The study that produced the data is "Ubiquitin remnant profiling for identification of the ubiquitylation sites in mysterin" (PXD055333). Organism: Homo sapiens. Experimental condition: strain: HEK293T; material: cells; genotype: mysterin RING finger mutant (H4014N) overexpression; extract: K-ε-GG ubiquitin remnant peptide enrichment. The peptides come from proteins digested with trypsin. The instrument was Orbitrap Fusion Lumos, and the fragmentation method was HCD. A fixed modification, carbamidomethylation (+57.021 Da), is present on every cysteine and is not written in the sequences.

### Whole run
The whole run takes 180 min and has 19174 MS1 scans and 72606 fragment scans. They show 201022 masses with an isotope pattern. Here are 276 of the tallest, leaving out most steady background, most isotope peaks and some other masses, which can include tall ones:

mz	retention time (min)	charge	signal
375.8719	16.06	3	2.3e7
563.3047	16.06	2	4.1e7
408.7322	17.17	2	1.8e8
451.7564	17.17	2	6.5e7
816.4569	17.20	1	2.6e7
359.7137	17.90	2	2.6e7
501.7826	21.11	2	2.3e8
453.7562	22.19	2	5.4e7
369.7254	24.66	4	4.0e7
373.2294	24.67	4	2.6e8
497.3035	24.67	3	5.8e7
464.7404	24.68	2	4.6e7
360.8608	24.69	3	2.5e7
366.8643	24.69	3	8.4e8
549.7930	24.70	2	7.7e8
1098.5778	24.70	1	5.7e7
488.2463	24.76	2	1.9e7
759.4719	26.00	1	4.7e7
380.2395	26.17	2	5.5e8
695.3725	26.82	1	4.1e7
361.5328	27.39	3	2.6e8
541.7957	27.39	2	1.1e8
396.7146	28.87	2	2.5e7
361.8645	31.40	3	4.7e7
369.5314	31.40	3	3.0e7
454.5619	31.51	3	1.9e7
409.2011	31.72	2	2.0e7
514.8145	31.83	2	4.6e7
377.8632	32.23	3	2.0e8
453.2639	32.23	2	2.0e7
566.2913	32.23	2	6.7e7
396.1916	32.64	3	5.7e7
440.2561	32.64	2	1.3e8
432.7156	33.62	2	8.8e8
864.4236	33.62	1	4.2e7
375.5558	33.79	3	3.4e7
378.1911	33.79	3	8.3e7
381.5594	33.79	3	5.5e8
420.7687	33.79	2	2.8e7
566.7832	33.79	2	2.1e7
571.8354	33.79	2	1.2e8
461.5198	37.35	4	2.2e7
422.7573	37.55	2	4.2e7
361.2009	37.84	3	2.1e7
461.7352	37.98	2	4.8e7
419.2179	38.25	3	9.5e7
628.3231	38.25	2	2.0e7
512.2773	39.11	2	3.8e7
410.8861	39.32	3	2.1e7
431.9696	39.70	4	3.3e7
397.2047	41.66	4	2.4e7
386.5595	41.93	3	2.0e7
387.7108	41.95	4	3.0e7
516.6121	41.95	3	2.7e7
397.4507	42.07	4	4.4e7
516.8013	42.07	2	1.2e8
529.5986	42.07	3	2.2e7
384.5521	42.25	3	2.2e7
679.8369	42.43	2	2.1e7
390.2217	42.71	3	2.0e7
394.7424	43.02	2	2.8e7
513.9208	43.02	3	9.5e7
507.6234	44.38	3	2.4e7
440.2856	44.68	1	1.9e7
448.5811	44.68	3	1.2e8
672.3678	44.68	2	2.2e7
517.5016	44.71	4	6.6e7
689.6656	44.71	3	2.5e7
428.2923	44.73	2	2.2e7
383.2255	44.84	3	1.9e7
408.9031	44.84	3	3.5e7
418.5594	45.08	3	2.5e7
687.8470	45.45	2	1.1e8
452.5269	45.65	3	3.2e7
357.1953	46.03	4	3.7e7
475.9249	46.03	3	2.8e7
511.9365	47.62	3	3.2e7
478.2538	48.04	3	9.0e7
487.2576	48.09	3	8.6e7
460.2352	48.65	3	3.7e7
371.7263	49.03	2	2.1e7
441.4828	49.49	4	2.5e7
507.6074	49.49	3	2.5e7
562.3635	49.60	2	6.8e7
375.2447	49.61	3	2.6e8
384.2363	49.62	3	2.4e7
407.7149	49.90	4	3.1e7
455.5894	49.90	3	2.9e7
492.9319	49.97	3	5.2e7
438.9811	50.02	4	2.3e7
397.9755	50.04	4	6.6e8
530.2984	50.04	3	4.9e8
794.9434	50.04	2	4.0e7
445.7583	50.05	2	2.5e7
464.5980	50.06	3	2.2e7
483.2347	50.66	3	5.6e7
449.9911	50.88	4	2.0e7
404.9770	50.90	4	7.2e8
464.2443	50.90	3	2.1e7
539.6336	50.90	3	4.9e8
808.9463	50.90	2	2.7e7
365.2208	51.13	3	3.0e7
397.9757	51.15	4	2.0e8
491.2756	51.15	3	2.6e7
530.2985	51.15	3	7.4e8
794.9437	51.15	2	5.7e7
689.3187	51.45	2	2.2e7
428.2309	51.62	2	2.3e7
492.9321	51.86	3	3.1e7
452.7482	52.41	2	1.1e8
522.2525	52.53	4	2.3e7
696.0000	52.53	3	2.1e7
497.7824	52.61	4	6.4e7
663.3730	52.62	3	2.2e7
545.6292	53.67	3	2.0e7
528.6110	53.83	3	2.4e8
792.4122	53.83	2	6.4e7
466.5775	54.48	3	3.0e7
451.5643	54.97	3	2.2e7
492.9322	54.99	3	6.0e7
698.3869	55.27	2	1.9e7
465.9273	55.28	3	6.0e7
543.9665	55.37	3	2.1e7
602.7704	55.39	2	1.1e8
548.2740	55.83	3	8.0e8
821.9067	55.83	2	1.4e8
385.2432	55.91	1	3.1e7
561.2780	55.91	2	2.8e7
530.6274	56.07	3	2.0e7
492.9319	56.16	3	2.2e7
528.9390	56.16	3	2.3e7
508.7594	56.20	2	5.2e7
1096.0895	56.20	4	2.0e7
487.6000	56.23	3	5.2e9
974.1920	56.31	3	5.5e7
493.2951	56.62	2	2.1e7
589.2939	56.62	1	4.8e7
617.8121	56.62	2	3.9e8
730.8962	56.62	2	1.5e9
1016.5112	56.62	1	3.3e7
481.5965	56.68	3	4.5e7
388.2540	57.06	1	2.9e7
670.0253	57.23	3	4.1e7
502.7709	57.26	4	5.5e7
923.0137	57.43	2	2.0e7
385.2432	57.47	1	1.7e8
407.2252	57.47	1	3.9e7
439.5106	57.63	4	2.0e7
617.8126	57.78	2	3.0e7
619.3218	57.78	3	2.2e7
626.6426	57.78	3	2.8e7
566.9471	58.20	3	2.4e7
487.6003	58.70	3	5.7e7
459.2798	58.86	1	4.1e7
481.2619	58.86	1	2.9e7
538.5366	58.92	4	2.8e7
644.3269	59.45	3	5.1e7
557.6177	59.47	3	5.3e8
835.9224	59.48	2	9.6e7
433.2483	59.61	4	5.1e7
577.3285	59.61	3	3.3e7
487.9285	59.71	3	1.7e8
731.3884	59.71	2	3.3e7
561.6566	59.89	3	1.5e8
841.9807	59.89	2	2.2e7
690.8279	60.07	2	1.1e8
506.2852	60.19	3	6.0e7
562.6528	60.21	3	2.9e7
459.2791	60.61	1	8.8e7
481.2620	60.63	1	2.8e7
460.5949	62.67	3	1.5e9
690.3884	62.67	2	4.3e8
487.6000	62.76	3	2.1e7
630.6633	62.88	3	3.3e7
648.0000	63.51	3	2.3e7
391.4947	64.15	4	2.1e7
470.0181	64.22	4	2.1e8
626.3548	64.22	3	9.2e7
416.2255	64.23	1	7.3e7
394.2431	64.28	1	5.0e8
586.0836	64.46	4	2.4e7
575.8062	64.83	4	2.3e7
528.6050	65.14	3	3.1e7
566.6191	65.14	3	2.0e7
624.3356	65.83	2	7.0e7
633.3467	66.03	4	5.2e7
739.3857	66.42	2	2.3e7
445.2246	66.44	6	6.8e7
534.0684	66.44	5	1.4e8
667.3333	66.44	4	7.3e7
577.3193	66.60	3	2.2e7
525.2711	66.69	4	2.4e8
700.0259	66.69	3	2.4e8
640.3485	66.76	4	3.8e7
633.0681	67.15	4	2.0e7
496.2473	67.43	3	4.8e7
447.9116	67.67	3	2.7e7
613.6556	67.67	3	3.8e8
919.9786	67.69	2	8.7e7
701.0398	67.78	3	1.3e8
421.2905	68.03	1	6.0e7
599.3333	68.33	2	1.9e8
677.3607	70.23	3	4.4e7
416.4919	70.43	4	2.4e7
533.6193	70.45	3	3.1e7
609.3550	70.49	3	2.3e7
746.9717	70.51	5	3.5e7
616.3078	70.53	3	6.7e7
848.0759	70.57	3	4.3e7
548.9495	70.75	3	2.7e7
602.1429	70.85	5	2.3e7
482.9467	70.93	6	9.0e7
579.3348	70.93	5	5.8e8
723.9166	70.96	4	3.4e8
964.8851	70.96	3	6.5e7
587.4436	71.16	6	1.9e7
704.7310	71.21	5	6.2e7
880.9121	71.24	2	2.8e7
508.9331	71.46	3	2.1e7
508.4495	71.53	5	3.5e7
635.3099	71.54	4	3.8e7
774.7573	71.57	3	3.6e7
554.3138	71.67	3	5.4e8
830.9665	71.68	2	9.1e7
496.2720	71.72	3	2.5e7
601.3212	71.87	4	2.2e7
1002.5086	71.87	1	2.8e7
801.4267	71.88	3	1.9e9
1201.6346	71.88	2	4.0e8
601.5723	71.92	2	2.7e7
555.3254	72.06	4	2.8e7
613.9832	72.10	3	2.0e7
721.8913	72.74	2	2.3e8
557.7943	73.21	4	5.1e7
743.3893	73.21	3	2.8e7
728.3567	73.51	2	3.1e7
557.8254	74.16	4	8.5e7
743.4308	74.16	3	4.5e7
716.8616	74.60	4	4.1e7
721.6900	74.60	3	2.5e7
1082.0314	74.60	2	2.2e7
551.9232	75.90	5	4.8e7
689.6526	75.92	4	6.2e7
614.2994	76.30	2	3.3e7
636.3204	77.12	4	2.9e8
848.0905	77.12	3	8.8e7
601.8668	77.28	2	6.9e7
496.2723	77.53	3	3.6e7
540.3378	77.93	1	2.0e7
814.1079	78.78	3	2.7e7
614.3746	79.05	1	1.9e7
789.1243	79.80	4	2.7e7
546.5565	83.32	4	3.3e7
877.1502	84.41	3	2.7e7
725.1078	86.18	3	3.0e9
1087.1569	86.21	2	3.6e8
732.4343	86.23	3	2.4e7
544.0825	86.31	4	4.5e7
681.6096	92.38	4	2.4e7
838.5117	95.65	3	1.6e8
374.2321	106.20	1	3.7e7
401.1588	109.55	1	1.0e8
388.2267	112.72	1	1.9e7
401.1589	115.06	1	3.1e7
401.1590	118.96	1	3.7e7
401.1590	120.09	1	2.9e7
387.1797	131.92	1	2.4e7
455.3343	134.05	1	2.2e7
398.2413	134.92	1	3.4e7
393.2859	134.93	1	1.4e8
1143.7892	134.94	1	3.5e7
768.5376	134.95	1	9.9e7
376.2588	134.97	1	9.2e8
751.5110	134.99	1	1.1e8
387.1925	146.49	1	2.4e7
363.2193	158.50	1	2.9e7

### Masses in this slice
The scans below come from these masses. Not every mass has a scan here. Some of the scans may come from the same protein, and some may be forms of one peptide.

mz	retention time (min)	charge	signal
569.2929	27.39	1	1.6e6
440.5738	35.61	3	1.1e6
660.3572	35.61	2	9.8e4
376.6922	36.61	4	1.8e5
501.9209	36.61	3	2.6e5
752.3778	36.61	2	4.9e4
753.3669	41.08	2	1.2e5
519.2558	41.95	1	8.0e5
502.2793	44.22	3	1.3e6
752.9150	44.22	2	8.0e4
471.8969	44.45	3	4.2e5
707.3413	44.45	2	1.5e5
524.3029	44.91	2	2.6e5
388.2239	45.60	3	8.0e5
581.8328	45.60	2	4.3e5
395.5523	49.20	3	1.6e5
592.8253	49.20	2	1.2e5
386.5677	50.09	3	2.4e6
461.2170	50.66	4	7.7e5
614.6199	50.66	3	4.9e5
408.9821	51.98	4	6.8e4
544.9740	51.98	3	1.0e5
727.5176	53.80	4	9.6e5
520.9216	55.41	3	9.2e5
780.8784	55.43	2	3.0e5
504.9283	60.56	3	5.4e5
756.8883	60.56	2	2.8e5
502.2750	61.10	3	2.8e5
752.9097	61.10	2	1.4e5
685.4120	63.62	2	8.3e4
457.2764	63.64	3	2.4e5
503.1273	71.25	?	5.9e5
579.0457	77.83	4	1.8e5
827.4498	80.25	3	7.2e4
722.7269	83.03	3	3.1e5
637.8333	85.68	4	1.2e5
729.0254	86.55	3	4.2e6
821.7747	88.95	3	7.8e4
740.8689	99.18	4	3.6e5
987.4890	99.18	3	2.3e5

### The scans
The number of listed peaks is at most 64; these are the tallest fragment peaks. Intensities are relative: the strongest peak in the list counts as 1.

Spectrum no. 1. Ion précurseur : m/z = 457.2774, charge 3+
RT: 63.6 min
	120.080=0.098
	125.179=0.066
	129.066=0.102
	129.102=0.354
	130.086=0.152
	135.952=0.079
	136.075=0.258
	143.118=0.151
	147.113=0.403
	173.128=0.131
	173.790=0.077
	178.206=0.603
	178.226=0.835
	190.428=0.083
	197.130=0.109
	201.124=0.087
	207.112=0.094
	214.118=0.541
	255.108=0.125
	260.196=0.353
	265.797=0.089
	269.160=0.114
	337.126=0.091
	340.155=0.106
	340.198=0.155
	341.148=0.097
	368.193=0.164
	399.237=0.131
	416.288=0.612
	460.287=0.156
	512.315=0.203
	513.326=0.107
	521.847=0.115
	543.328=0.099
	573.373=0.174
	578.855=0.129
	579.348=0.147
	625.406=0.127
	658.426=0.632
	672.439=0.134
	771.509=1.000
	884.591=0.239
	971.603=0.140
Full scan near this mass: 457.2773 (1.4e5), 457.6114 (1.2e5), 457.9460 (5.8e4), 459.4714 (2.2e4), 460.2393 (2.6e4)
Peak annotations: y1 +K = 147.11, y2 +L = 260.20, y4 +GV = 416.29, y5 +K[GG] = 658.43, y6 +L = 771.51, y7 +I = 884.59, y11^2 = 578.86, b3 +GGV = 214.12, y1-H2O = 129.10, y1-NH3 = 130.09, internal-AG = 129.07, internal-SI-CO = 173.13, internal-SI = 201.12, internal-K[GG]GV = 399.24, internal-LK[GG]GV = 512.32
Candidate: GGVAGGSILK[GG]GVLK (very strong, 99%)

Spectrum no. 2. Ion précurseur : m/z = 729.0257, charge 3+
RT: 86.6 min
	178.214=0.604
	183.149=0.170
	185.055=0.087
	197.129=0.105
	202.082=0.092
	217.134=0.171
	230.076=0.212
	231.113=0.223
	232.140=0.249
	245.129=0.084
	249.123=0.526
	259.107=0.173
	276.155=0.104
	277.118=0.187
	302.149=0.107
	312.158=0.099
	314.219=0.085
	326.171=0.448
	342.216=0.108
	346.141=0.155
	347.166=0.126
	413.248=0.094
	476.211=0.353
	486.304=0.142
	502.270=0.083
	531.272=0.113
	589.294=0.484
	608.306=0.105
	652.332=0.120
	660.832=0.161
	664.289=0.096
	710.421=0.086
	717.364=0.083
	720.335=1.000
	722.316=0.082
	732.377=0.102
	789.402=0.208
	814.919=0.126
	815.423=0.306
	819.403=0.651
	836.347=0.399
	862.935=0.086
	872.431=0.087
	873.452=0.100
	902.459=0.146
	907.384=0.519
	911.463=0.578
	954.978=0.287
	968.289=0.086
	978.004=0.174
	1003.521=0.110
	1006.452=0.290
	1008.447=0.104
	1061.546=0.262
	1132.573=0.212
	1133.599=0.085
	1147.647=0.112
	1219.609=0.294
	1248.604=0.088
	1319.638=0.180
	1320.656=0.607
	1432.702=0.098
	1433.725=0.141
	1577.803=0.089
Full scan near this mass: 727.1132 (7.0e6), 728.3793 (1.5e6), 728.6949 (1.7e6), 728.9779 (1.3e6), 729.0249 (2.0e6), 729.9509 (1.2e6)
Peak annotations: y2 +GR = 232.14, y3 +D = 347.17, y4 +E = 476.21, y5 +L = 589.29, y6 +M = 720.34, y7 +V = 819.40, y8 +K[GG] = 1061.55, y8^2 = 531.27, y9 +A = 1132.57, y10 +S = 1219.61, y11 +T = 1320.66, y11^2 = 660.83, y14 +GSI = 1577.80, y14^2 = 789.40, y15^2 +F = 862.94, y16^2 +P = 911.46, y17^2 +S = 954.98, b2 +EF = 277.12, y16-H2O^2 = 902.46, b2-H2O = 259.11, b3-H2O = 346.14, a2 = 249.12, internal-PF-CO = 217.13, internal-PF = 245.13, internal-PFG = 302.15, internal-K[GG]V-CO = 314.22, internal-K[GG]V = 342.22, internal-AK[GG]V = 413.25
Candidate: EFSPFGSITSAK[GG]VMLEDGR (very strong, 99%)

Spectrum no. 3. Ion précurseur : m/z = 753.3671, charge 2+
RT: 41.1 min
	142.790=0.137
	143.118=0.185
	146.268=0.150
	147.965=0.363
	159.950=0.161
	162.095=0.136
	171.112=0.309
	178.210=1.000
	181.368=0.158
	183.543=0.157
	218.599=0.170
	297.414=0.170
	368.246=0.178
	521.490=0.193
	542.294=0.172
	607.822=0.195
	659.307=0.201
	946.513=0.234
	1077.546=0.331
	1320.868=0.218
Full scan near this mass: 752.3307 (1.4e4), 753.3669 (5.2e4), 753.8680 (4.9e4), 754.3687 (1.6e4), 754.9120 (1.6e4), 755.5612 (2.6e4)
Peak annotations: y8 = 946.51, y9 +M = 1077.55, b2 +AV = 171.11, y11-H2O^2 = 659.31, a2 = 143.12, internal-GK[GG]EI = 542.29
Candidate: AVEEMNGK[GG]EISGK (moderate, 70%) or AVEEMNGKEISGK[GG] (very weak, 20%)
Localization is not certain.

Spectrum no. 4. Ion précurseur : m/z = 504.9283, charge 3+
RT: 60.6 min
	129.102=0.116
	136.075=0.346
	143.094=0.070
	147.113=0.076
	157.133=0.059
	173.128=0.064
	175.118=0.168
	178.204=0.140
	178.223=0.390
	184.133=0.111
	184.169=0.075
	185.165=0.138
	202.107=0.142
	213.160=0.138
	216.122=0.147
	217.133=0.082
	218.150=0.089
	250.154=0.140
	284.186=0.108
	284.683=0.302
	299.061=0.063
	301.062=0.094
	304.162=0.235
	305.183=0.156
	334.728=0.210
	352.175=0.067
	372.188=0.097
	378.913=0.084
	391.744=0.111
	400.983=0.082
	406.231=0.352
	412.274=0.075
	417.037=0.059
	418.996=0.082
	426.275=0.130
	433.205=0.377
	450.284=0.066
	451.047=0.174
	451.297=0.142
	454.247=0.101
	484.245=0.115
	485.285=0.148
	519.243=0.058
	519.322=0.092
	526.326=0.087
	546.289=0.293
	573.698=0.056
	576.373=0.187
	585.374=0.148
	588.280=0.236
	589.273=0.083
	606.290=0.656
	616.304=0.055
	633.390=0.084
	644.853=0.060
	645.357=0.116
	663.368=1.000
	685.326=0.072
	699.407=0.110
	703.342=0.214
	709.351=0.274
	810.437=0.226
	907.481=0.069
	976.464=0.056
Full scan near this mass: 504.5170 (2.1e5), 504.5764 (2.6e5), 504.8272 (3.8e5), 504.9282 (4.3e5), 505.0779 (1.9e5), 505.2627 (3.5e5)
Peak annotations: y1 +K = 147.11, y2 +A = 218.15, y3 +S = 305.18, y4 +T = 406.23, y7 +GSI = 663.37, y8 +F = 810.44, y9 +P = 907.48, y9^2 = 454.25, b2 +K[GG]E = 372.19, b4 +FS = 606.29, b5 +P = 703.34, b5^2 = 352.18, y1-H2O = 129.10, y7-H2O = 645.36, b4-H2O = 588.28, b5-H2O = 685.33
Candidate: K[GG]EFSPFGSITSAK (very strong, 99%)

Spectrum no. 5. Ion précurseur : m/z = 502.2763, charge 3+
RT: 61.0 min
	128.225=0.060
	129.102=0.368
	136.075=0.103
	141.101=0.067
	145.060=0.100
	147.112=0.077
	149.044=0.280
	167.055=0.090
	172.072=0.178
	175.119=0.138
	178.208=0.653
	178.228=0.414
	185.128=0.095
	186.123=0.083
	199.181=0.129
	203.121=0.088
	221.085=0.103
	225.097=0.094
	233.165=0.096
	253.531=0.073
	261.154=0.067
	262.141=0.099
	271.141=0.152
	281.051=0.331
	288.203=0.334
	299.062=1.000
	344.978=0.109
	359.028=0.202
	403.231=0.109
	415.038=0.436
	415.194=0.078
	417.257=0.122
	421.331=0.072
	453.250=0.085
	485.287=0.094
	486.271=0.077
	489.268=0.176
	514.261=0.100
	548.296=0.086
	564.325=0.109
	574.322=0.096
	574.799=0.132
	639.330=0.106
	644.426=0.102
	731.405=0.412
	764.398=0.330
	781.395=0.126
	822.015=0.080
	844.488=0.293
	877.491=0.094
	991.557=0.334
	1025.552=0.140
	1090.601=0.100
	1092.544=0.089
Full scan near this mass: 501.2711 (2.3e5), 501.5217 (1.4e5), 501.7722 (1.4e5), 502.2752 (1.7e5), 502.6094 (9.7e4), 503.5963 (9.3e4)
Peak annotations: y1 +K = 147.11, y2 +D = 262.14, y4 +NL = 489.27, y5 +K[GG] = 731.41, y6 +I = 844.49, y7 +F = 991.56, b2 +SG = 145.06, b5 +VGN = 415.19, b6 +V = 514.26, y1-H2O = 129.10
Candidate: SGVGNVFIK[GG]NLDK (very strong, 99%)

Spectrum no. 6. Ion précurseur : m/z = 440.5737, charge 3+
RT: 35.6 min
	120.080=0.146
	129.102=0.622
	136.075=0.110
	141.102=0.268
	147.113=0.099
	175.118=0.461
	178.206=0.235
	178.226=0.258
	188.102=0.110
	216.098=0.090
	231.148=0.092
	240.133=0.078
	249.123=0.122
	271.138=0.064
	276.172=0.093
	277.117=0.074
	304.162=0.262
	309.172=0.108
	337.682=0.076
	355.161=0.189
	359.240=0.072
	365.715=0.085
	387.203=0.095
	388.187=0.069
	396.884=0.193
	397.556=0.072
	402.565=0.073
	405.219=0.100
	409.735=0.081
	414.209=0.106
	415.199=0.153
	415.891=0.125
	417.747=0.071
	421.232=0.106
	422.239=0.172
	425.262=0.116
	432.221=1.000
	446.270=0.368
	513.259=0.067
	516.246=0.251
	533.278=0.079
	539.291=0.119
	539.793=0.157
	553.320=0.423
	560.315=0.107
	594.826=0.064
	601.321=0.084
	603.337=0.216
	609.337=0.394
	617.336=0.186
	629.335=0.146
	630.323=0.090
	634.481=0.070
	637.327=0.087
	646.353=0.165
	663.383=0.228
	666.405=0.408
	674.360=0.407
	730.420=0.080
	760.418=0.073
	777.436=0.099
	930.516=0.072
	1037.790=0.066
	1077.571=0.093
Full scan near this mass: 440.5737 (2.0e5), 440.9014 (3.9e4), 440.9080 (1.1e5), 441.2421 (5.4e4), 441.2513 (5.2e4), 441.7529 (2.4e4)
Peak annotations: y1 +R = 175.12, y2 +E = 304.16, y3 +Q = 432.22, y4 +K[GG] = 674.36, y4^2 = 337.68, b2 +KF = 276.17, b3 +E = 405.22, b4 +Q = 533.28, b5 +L = 646.35, y3-H2O = 414.21, y3-NH3 = 415.20, b3-H2O = 387.20, b3-NH3 = 388.19, b4-NH3 = 516.25, b5-NH3 = 629.34, imm F = 120.08
Candidate: KFEQLK[GG]QER (very strong, 99%)

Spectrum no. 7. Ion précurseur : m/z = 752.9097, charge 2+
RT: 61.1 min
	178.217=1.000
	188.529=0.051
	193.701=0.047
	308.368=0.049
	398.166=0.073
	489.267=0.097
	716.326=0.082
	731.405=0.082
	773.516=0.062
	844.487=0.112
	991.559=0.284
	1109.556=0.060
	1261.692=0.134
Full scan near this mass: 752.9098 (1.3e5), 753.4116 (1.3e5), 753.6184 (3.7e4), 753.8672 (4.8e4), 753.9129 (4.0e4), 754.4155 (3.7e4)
Same neutral mass as scan 5, at another charge and at about the same time. The peaks in common include that scan's y4, y5, y6 and y7.
Peak annotations: y4 = 489.27, y5 +K[GG] = 731.41, y6 +I = 844.49, y7 +F = 991.56, y10 +GNV = 1261.69, b5-NH3 = 398.17
Candidate: SGVGNVFIK[GG]NLDK (strong, 90%)

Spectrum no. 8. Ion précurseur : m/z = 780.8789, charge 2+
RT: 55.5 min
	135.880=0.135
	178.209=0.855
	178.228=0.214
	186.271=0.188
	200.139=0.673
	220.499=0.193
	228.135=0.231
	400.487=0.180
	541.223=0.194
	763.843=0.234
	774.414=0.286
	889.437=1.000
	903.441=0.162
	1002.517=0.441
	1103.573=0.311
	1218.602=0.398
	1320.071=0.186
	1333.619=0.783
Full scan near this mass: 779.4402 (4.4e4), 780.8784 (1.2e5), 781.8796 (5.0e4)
Peak annotations: y5 = 774.41, y6 +D = 889.44, y7 +I = 1002.52, y8 +T = 1103.57, y9 +D = 1218.60, y10 +D = 1333.62, b2 +NL = 228.14, b5-H2O = 541.22, a2 = 200.14
Candidate: NLDDTIDDEK[GG]LR (very strong, 99%)

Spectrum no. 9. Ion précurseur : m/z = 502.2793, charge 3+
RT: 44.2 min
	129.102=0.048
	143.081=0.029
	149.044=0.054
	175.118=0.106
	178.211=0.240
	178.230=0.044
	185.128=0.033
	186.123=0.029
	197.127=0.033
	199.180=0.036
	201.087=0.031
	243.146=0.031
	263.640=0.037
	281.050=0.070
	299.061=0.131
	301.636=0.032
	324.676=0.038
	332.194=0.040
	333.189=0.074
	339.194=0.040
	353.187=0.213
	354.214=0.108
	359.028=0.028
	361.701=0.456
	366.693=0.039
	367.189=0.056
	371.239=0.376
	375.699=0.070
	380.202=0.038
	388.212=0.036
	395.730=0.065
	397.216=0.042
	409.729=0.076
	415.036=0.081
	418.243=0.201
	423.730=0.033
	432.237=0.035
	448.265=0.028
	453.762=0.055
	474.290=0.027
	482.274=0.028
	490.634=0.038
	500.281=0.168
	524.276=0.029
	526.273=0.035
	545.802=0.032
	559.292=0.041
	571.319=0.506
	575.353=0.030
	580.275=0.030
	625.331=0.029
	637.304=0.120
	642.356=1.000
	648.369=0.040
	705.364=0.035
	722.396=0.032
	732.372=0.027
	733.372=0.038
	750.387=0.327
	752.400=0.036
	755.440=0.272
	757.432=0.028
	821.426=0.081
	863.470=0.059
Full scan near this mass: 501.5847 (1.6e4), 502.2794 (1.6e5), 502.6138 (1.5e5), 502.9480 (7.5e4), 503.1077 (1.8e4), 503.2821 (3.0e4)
Peak annotations: y1 +R = 175.12, y3 +PV = 371.24, y3^2 = 186.12, y4 +E = 500.28, y5 +A = 571.32, y6 +A = 642.36, y7 +L = 755.44, b2 +HK[GG] = 380.20, b4 +EQ = 637.30, b5 +L = 750.39, b5^2 = 375.70, b6 +L = 863.47, b6^2 = 432.24, y3-NH3 = 354.21, y4-H2O = 482.27, y6-NH3 = 625.33, b5-H2O = 732.37, b5-H2O^2 = 366.69, b5-NH3^2 = 367.19, b6-NH3^2 = 423.73, a5 = 722.40, internal-AA = 143.08, internal-LA = 185.13, internal-PV = 197.13, internal-AE = 201.09
Candidate: HK[GG]EQLLAAEPVR (very strong, 99%)

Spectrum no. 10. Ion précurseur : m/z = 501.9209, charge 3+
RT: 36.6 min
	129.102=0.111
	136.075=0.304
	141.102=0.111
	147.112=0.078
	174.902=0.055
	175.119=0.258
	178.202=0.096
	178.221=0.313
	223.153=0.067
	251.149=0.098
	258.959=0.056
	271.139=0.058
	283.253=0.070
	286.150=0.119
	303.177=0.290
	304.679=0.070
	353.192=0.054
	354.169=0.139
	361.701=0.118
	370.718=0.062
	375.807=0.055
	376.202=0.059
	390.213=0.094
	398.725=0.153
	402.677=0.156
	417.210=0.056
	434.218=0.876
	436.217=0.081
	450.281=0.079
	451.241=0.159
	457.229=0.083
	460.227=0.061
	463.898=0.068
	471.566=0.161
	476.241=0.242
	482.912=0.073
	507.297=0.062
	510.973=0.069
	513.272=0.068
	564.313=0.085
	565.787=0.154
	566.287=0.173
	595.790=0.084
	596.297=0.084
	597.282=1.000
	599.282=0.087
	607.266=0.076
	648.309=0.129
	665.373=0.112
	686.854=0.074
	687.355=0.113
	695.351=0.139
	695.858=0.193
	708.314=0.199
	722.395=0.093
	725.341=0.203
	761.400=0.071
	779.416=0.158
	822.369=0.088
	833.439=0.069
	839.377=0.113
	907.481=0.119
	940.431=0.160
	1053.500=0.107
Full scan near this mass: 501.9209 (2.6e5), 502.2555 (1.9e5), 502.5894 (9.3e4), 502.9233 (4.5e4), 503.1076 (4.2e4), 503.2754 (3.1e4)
Peak annotations: y1 +R = 175.12, y2 +Q = 303.18, y3 +M = 434.22, y4 +Y = 597.28, y5 +Q = 725.34, y6 +N = 839.38, y7 +T = 940.43, y9^2 +HL = 595.79, b3 +K[GG]AH = 451.24, b5 +LT = 665.37, b6 +N = 779.42, b6^2 = 390.21, b7 +Q = 907.48, y2-NH3 = 286.15, y5-NH3 = 708.31, b6-H2O = 761.40, internal-HL-CO = 223.15, internal-HL = 251.15, imm Y = 136.08, y9^2 iso1 = 596.30
Candidate: K[GG]AHLTNQYMQR (very strong, 99%)

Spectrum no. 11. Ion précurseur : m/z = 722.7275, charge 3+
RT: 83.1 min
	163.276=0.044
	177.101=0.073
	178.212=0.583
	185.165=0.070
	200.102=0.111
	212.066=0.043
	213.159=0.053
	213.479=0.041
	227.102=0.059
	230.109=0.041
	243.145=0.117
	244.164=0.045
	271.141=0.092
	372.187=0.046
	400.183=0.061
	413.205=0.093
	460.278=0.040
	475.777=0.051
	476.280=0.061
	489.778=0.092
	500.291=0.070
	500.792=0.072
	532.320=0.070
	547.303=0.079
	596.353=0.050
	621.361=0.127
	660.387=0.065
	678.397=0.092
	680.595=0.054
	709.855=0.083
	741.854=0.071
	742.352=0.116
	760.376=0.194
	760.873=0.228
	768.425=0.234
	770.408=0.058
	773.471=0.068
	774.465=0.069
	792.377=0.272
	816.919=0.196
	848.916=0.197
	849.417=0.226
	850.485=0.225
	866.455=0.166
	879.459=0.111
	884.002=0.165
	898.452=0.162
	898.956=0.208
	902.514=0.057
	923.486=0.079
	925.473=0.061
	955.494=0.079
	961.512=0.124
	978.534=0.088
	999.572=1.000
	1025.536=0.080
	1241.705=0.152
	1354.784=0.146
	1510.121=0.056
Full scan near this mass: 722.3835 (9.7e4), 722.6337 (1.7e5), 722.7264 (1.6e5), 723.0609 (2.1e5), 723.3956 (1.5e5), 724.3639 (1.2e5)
Peak annotations: y4 = 460.28, y5 +S = 547.30, y6 +L = 660.39, y7 +L = 773.47, y8 +E = 902.51, y9 +P = 999.57, y9^2 = 500.29, y10 +K[GG] = 1241.71, y10^2 = 621.36, y11 +L = 1354.78, y15^2 = 884.00, b3 +AAG = 200.10, b4 +A = 271.14, b5 +E = 400.18, b10 = 925.47, a4 = 243.15, a5 = 372.19, internal-PDSI = 413.21, internal-PDSILK[GG] = 768.43, y9^2 iso1 = 500.79
Candidate: AAGAEPDSILK[GG]PELLSAIEK (very strong, 99%)

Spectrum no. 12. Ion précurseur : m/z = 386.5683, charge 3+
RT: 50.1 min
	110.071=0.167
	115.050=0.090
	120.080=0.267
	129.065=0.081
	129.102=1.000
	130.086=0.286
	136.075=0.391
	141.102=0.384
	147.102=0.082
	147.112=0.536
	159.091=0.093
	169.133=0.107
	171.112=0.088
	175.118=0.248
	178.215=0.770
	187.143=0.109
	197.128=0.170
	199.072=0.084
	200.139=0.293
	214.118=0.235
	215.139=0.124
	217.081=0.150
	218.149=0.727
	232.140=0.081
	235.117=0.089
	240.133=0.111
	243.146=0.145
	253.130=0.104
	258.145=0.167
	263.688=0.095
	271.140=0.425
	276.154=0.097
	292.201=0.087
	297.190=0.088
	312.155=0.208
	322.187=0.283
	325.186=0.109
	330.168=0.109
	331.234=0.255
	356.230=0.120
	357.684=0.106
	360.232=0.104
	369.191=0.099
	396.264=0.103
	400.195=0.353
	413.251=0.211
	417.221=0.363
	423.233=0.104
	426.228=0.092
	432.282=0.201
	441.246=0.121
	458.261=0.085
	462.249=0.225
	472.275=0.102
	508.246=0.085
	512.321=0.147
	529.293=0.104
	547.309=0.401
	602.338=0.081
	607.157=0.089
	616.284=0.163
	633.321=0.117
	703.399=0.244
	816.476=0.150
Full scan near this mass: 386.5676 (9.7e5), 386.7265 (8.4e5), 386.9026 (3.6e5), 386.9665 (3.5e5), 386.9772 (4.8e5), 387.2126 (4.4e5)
Peak annotations: y1 +K = 147.11, y2 +A = 218.15, y3 +I = 331.23, y4 +T = 432.28, y5 +D = 547.31, y7 +GV = 703.40, y8 +L = 816.48, b4 = 512.32, y1-H2O = 129.10, y1-NH3 = 130.09, y2-H2O = 200.14, y5-H2O = 529.29, b2-NH3 = 325.19, b5-H2O^2 = 297.19, internal-DTI-H2O = 312.16, internal-DTI = 330.17, internal-K[GG]LG = 413.25
Candidate: VK[GG]LGVDTIAK (very strong, 99%)

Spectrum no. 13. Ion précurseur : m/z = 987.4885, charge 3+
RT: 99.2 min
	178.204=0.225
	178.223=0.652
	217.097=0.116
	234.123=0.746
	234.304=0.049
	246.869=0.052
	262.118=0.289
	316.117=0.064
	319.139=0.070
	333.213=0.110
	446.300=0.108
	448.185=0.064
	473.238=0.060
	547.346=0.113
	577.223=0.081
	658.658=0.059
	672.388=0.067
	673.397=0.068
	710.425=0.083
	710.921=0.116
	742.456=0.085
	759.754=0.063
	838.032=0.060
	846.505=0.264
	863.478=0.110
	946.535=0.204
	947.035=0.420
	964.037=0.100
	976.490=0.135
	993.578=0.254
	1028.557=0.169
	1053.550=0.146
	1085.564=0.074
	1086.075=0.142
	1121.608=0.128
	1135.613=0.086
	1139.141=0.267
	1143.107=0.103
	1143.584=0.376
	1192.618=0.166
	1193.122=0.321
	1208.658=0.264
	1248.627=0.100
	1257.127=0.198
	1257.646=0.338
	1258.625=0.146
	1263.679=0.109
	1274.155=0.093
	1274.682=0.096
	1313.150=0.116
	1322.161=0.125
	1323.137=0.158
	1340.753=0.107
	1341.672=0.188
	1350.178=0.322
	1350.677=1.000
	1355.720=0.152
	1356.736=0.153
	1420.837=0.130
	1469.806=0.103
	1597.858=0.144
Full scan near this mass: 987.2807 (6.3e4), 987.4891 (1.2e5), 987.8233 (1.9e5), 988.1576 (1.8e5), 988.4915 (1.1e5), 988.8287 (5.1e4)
Peak annotations: y3 +SVK = 333.21, y4 +L = 446.30, y5 +T = 547.35, y7 +GK[GG] = 846.51, y8 +F = 993.58, y10 +SQ = 1208.66, y11 +F = 1355.72, y13 +EL = 1597.86, y14^2 +K = 863.48, y18^2 = 1085.56, y19^2 +D = 1143.11, y20^2 +V = 1192.62, y21^2 +E = 1257.13, y23^2 +GE = 1350.18, b2 +NF = 262.12, b3 +G = 319.14, b4 +E = 448.19, b5 +E = 577.22, y21-NH3^2 = 1248.63, y22-NH3^2 = 1313.15, y23-NH3^2 = 1341.67, a2 = 234.12, y18^2 iso1 = 1086.08, y20^2 iso1 = 1193.12, y23^2 iso1 = 1350.68
Candidate: NFGEEVDDESLKELFSQFGK[GG]TLSVK (very strong, 99%)

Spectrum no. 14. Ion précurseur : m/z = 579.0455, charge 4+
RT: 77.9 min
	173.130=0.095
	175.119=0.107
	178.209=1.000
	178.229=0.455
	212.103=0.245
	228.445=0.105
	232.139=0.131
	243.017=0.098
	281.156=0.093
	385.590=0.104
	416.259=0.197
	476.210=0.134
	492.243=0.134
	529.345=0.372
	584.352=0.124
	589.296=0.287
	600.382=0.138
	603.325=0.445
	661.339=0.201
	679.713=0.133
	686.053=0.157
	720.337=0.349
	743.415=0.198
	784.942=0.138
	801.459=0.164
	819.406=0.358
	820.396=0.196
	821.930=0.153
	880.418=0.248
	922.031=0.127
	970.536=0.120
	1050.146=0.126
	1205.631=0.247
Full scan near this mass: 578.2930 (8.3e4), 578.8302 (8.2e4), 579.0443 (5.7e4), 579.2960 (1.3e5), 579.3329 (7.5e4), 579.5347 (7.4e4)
Against scan 2, the neutral mass is about 128.10 Da heavier. Shared peaks include that scan's y2, y4, y6 and y7.
Peak annotations: y1 +R = 175.12, y2 +G = 232.14, y4 +ED = 476.21, y6 +ML = 720.34, y7 +V = 819.41, b4 = 492.24, b5 +P = 589.30, b8 +FGS = 880.42
Candidate: KEFSPFGSITSAK[GG]VMLEDGR (strong, 90%)

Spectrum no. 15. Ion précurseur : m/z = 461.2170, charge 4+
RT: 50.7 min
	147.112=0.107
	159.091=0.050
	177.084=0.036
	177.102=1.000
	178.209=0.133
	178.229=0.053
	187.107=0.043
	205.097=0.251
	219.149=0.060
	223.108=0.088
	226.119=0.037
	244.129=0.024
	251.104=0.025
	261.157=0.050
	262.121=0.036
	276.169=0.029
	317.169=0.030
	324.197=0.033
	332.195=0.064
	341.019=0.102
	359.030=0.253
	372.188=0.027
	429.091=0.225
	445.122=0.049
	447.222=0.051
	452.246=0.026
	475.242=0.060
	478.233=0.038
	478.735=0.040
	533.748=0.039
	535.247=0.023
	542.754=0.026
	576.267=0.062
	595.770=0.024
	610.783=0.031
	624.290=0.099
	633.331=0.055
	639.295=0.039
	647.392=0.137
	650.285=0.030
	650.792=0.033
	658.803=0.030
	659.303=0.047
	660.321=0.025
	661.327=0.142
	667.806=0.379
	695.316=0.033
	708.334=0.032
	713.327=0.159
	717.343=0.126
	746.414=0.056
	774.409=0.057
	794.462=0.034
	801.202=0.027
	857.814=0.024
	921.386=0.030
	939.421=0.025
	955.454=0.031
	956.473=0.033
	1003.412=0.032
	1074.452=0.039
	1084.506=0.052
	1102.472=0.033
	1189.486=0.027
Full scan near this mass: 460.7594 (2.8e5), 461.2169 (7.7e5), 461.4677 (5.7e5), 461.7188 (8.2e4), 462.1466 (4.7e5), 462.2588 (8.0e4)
Peak annotations: y1 +K = 147.11, y2 +N = 261.16, y3 +A = 332.20, y4 +D = 447.22, y5 +E = 576.27, y6 +H = 713.33, y7 +K[GG] = 955.45, y7^2 = 478.23, y8 +E = 1084.51, y8^2 = 542.75, y9^2 +Y = 624.29, y10^2 +S = 667.81, y11^2 +V = 717.34, b2 +GF = 205.10, b3 +G = 262.12, y2-NH3 = 244.13, y6-H2O = 695.32, y8-H2O^2 = 533.75, y10-H2O^2 = 658.80, y10-NH3^2 = 659.30, y11-H2O^2 = 708.33, a2 = 177.10, internal-VS = 187.11, internal-SY-CO = 223.11, internal-SY = 251.10, internal-EK[GG] = 372.19, y7^2 iso1 = 478.74
Candidate: GFGFVSYEK[GG]HEDANK (very strong, 99%)

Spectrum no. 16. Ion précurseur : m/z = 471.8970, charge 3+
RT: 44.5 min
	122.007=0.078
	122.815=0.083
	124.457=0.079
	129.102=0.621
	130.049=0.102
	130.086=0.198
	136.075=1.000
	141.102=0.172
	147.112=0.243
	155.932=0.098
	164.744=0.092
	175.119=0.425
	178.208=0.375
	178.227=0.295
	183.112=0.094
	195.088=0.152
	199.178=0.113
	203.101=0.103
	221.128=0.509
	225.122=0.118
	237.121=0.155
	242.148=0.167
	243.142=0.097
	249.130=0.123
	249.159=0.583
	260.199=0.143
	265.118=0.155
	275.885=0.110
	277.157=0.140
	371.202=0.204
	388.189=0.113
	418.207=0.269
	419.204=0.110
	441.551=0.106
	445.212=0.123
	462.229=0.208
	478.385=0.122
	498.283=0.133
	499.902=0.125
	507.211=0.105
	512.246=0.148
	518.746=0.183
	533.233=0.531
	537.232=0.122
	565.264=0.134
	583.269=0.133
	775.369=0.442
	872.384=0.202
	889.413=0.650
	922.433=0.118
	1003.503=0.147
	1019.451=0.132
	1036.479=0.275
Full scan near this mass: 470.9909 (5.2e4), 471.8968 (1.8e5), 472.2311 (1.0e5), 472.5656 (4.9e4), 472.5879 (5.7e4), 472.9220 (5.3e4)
Peak annotations: y1 +R = 175.12, y3 +QD = 418.21, y4 +D = 533.23, y5 +K[GG] = 775.37, y5^2 = 388.19, y6 +N = 889.41, y6^2 = 445.21, y7 +F = 1036.48, y7^2 = 518.75, b2 +IY = 277.16, y6-NH3 = 872.38, y7-NH3 = 1019.45, a2 = 249.16, internal-YT = 265.12, imm Y = 136.08
Candidate: IYTFNK[GG]DQDR (very strong, 99%)

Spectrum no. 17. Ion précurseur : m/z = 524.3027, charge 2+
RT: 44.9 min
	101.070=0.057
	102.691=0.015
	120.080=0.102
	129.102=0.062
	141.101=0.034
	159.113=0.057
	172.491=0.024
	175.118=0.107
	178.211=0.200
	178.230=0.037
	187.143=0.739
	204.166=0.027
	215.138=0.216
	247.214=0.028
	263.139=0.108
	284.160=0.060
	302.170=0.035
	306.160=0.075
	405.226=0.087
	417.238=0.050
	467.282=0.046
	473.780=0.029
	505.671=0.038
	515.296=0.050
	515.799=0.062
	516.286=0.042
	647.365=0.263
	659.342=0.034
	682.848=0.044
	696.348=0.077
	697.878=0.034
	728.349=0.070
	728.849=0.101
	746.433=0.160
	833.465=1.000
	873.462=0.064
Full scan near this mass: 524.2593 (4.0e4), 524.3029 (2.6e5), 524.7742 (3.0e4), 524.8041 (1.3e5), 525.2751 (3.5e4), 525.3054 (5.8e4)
Peak annotations: y1 +R = 175.12, y2 +M = 306.16, y3 +V = 405.23, y4 +K[GG] = 647.37, y5 +V = 746.43, y6 +S = 833.47, y6^2 = 417.24, y7^2 +L = 473.78, b2 +TL = 215.14, b3 +S = 302.17, b3-H2O = 284.16, a2 = 187.14, precursor-H2O^2 = 515.30, precursor-H2O^2 iso1 = 515.80
Candidate: TLSVK[GG]VMR (very strong, 99%)

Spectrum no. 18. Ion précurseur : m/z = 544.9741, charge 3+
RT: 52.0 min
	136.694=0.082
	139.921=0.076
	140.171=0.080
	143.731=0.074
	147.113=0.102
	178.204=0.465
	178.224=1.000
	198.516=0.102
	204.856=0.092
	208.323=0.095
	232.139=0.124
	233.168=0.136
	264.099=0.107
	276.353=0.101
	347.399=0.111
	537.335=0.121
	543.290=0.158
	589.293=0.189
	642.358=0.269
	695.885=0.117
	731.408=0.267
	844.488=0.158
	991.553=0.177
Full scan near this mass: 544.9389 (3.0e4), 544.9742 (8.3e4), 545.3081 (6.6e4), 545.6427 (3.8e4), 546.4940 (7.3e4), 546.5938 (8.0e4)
Relative to scan 5, the neutral mass is about 128.09 Da heavier. Shared peaks include scan 5's y1, y5, y6 and y7. Shifted by that mass: scan 5's b5 to 543.29 (b6 here), b6 to 642.36 (b7 here).
Peak annotations: y1 +K = 147.11, y5 = 731.41, y6 +I = 844.49, y7 +F = 991.55, b6 = 543.29, b7 +V = 642.36
Candidate: KSGVGNVFIK[GG]NLDK (strong, 90%)

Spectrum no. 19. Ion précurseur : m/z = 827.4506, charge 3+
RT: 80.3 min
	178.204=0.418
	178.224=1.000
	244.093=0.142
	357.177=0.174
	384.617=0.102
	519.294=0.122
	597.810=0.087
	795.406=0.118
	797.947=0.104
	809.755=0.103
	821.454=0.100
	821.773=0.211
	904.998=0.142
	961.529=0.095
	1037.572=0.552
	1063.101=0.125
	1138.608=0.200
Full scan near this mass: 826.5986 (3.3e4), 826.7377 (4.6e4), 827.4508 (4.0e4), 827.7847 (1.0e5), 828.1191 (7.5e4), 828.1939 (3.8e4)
Peak annotations: y9 = 1037.57, y9^2 = 519.29, y10 +T = 1138.61, y13^2 +TK[GG]L = 797.95, y15^2 +DV = 905.00, y16^2 +L = 961.53, b2 +QD = 244.09, b3 +L = 357.18, precursor-H2O^3 = 821.45, precursor-NH3^3 = 821.77
Candidate: QDLTTLDVTK[GG]LTPLSHEVISR (strong, 90%)

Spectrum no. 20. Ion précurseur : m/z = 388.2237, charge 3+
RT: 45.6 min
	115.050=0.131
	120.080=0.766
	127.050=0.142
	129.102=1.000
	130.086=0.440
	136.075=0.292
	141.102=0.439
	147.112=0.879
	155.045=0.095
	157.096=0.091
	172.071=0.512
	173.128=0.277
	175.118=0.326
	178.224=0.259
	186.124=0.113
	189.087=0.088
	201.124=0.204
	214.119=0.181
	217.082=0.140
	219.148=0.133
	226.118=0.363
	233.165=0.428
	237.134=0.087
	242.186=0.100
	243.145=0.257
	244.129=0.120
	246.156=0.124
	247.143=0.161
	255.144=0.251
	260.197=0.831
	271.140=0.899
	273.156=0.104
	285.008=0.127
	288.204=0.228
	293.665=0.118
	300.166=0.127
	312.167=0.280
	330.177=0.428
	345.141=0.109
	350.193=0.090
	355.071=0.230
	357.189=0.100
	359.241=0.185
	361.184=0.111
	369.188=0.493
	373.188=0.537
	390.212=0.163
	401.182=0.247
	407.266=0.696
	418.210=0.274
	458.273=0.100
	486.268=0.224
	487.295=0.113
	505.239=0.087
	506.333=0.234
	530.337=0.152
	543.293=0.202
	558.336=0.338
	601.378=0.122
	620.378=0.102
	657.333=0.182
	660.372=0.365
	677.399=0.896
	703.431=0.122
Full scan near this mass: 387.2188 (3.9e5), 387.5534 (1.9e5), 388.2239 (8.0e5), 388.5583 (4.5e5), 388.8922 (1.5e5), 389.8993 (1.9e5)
Peak annotations: y1 +K = 147.11, y2 +I = 260.20, y3 +F = 407.27, y4 +V = 506.33, y5 +N = 620.38, y6 +G = 677.40, b2 +K[GG]S = 330.18, b4 +GV = 486.27, b5 +G = 543.29, b6 +N = 657.33, y1-H2O = 129.10, y1-NH3 = 130.09, y2-H2O = 242.19, y6-NH3 = 660.37, b2-H2O = 312.17, b3-H2O = 369.19, a4 = 458.27, internal-GVG = 214.12, internal-SGV-H2O = 226.12, internal-SGV = 244.13, internal-VGN = 271.14, internal-NVF = 361.18, internal-GNVF = 418.21, imm F = 120.08
Candidate: K[GG]SGVGNVFIK (very strong, 99%)

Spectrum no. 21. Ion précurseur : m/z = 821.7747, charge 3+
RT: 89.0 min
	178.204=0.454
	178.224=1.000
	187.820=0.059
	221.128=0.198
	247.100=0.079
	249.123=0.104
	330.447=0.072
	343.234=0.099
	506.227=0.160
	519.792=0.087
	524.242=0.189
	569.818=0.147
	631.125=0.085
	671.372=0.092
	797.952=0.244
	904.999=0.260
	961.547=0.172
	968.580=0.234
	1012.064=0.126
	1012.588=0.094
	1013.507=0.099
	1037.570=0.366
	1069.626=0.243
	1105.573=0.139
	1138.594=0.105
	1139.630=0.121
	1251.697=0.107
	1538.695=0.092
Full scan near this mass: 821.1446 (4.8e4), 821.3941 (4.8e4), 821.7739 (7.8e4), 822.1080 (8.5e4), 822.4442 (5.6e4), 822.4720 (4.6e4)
Relative to scan 19, this peptide measures about 17.03 Da lighter. Shared peaks include that scan's y9, y13^2, y15^2 and y16^2.
Peak annotations: y9 = 1037.57, y10^2 +T = 569.82, y11 +L = 1251.70, y13^2 +TK[GG] = 797.95, y15^2 +DV = 905.00, y16^2 +L = 961.55, y17^2 +T = 1012.06, b5-H2O = 524.24
Candidate: [Gln->pyro-Glu]-QDLTTLDVTK[GG]LTPLSHEVISR (strong, 90%)

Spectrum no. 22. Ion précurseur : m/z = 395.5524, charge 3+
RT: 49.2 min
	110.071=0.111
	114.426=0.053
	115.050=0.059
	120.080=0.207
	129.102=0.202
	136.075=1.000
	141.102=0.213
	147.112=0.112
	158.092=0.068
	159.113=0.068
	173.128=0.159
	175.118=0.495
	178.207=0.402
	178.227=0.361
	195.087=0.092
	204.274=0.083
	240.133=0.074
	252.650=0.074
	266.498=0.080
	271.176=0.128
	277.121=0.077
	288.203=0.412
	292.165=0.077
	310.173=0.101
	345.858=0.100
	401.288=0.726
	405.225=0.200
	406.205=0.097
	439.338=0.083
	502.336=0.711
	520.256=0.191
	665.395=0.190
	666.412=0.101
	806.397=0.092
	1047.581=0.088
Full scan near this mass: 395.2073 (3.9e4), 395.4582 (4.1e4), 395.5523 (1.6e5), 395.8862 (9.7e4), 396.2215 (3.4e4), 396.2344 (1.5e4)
Peak annotations: y1 +R = 175.12, y2 +L = 288.20, y3 +L = 401.29, y4 +T = 502.34, y5 +Y = 665.40, b2 +K[GG]Y = 406.21, b3 +N = 520.26, y1-NH3 = 158.09, y2-NH3 = 271.18, imm Y = 136.08
Candidate: K[GG]YNYTLLR (very strong, 99%)

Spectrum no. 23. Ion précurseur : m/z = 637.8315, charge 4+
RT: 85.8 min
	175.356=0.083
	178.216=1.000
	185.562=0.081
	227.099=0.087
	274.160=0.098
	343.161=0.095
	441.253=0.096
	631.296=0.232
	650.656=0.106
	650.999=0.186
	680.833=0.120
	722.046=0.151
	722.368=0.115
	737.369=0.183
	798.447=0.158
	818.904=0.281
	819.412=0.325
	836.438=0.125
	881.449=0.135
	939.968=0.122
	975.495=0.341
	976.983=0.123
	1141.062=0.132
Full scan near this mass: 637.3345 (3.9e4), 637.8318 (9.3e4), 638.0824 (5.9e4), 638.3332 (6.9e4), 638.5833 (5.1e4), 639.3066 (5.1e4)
Peak annotations: y5 = 631.30, y7 +LH = 881.45, y11^2 = 680.83, y12^2 +L = 737.37, y13^2 +Y = 818.90, y14^2 +K[GG] = 939.97, y15^2 +A = 975.50, y15^3 = 650.66, y17^3 +TI = 722.05, internal-LDN = 343.16, y13^2 iso1 = 819.41
Candidate: LGVDTIAK[GG]YLDNIHLHPEEEK (strong, 90%)

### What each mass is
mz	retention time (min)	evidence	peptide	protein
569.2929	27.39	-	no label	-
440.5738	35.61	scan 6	KFEQLK[GG]QER	PABPC4
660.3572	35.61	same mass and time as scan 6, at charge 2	KFEQLK[GG]QER	PABPC4
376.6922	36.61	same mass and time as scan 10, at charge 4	K[GG]AHLTNQYMQR	PABPC4
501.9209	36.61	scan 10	K[GG]AHLTNQYMQR	PABPC4
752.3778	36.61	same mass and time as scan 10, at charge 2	K[GG]AHLTNQYMQR	PABPC4
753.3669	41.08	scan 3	AVEEMNGK[GG]EISGK (site uncertain)	PABPC4
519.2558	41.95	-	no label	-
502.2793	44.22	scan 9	HK[GG]EQLLAAEPVR	UBXN6
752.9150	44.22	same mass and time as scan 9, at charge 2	HK[GG]EQLLAAEPVR	UBXN6
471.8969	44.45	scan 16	IYTFNK[GG]DQDR	UBXN6
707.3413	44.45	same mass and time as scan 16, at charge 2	IYTFNK[GG]DQDR	UBXN6
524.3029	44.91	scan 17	TLSVK[GG]VMR	PABPC4
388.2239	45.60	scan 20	K[GG]SGVGNVFIK	PABPC4 (or a close relative)
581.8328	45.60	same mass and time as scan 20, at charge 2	K[GG]SGVGNVFIK	PABPC4 (or a close relative)
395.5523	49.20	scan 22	K[GG]YNYTLLR	UBXN6
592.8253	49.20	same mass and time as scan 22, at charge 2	K[GG]YNYTLLR	UBXN6
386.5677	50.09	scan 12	VK[GG]LGVDTIAK	UBXN6
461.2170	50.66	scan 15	GFGFVSYEK[GG]HEDANK	PABPC4
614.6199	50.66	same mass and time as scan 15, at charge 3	GFGFVSYEK[GG]HEDANK	PABPC4
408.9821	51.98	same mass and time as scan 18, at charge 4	KSGVGNVFIK[GG]NLDK	PABPC4
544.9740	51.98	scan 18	KSGVGNVFIK[GG]NLDK	PABPC4
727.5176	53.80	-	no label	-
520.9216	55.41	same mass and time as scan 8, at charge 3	NLDDTIDDEK[GG]LR	PABPC4 (or a close relative)
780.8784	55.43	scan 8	NLDDTIDDEK[GG]LR	PABPC4 (or a close relative)
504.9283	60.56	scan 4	K[GG]EFSPFGSITSAK	PABPC4
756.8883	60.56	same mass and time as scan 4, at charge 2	K[GG]EFSPFGSITSAK	PABPC4
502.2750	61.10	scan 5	SGVGNVFIK[GG]NLDK	PABPC4
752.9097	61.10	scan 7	SGVGNVFIK[GG]NLDK	PABPC4
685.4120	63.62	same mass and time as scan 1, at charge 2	GGVAGGSILK[GG]GVLK	EIF2S3 (or a close relative)
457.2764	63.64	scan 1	GGVAGGSILK[GG]GVLK	EIF2S3 (or a close relative)
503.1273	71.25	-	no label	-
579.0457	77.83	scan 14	KEFSPFGSITSAK[GG]VMLEDGR	PABPC4
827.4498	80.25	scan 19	QDLTTLDVTK[GG]LTPLSHEVISR	EIF2S3 (or a close relative)
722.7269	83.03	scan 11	AAGAEPDSILK[GG]PELLSAIEK	UBXN6
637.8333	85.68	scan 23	LGVDTIAK[GG]YLDNIHLHPEEEK	UBXN6
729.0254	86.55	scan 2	EFSPFGSITSAK[GG]VMLEDGR	PABPC4
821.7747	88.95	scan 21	[Gln->pyro-Glu]-QDLTTLDVTK[GG]LTPLSHEVISR	EIF2S3 (or a close relative)
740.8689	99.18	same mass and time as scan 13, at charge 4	NFGEEVDDESLKELFSQFGK[GG]TLSVK	PABPC4
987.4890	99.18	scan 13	NFGEEVDDESLKELFSQFGK[GG]TLSVK	PABPC4

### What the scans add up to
- Scans 1, 19 and 21: 2 peptides of Eukaryotic translation initiation factor 2 subunit 3 (EIF2S3, P41091). These scans cover residues 18-38 and 276-289 of its 472 residues. Each could also come from a close relative.
- Scans 2, 3, 4, 5, 6, 7, 8, 10, 13, 14, 15, 17, 18 and 20: 13 peptides of Polyadenylate-binding protein 4 (PABPC4, Q13310). These scans cover residues 95-108, 197-224, 232-259, 279-287, 300-331 and 375-385 of its 644 residues. 2 of the peptides could also come from a close relative.
- Scans 9, 11, 12, 16, 22 and 23: 6 peptides of UBX domain-containing protein 6 (UBXN6, Q9BZV1). These scans cover residues 161-193, 256-267, 333-340 and 420-439 of its 441 residues.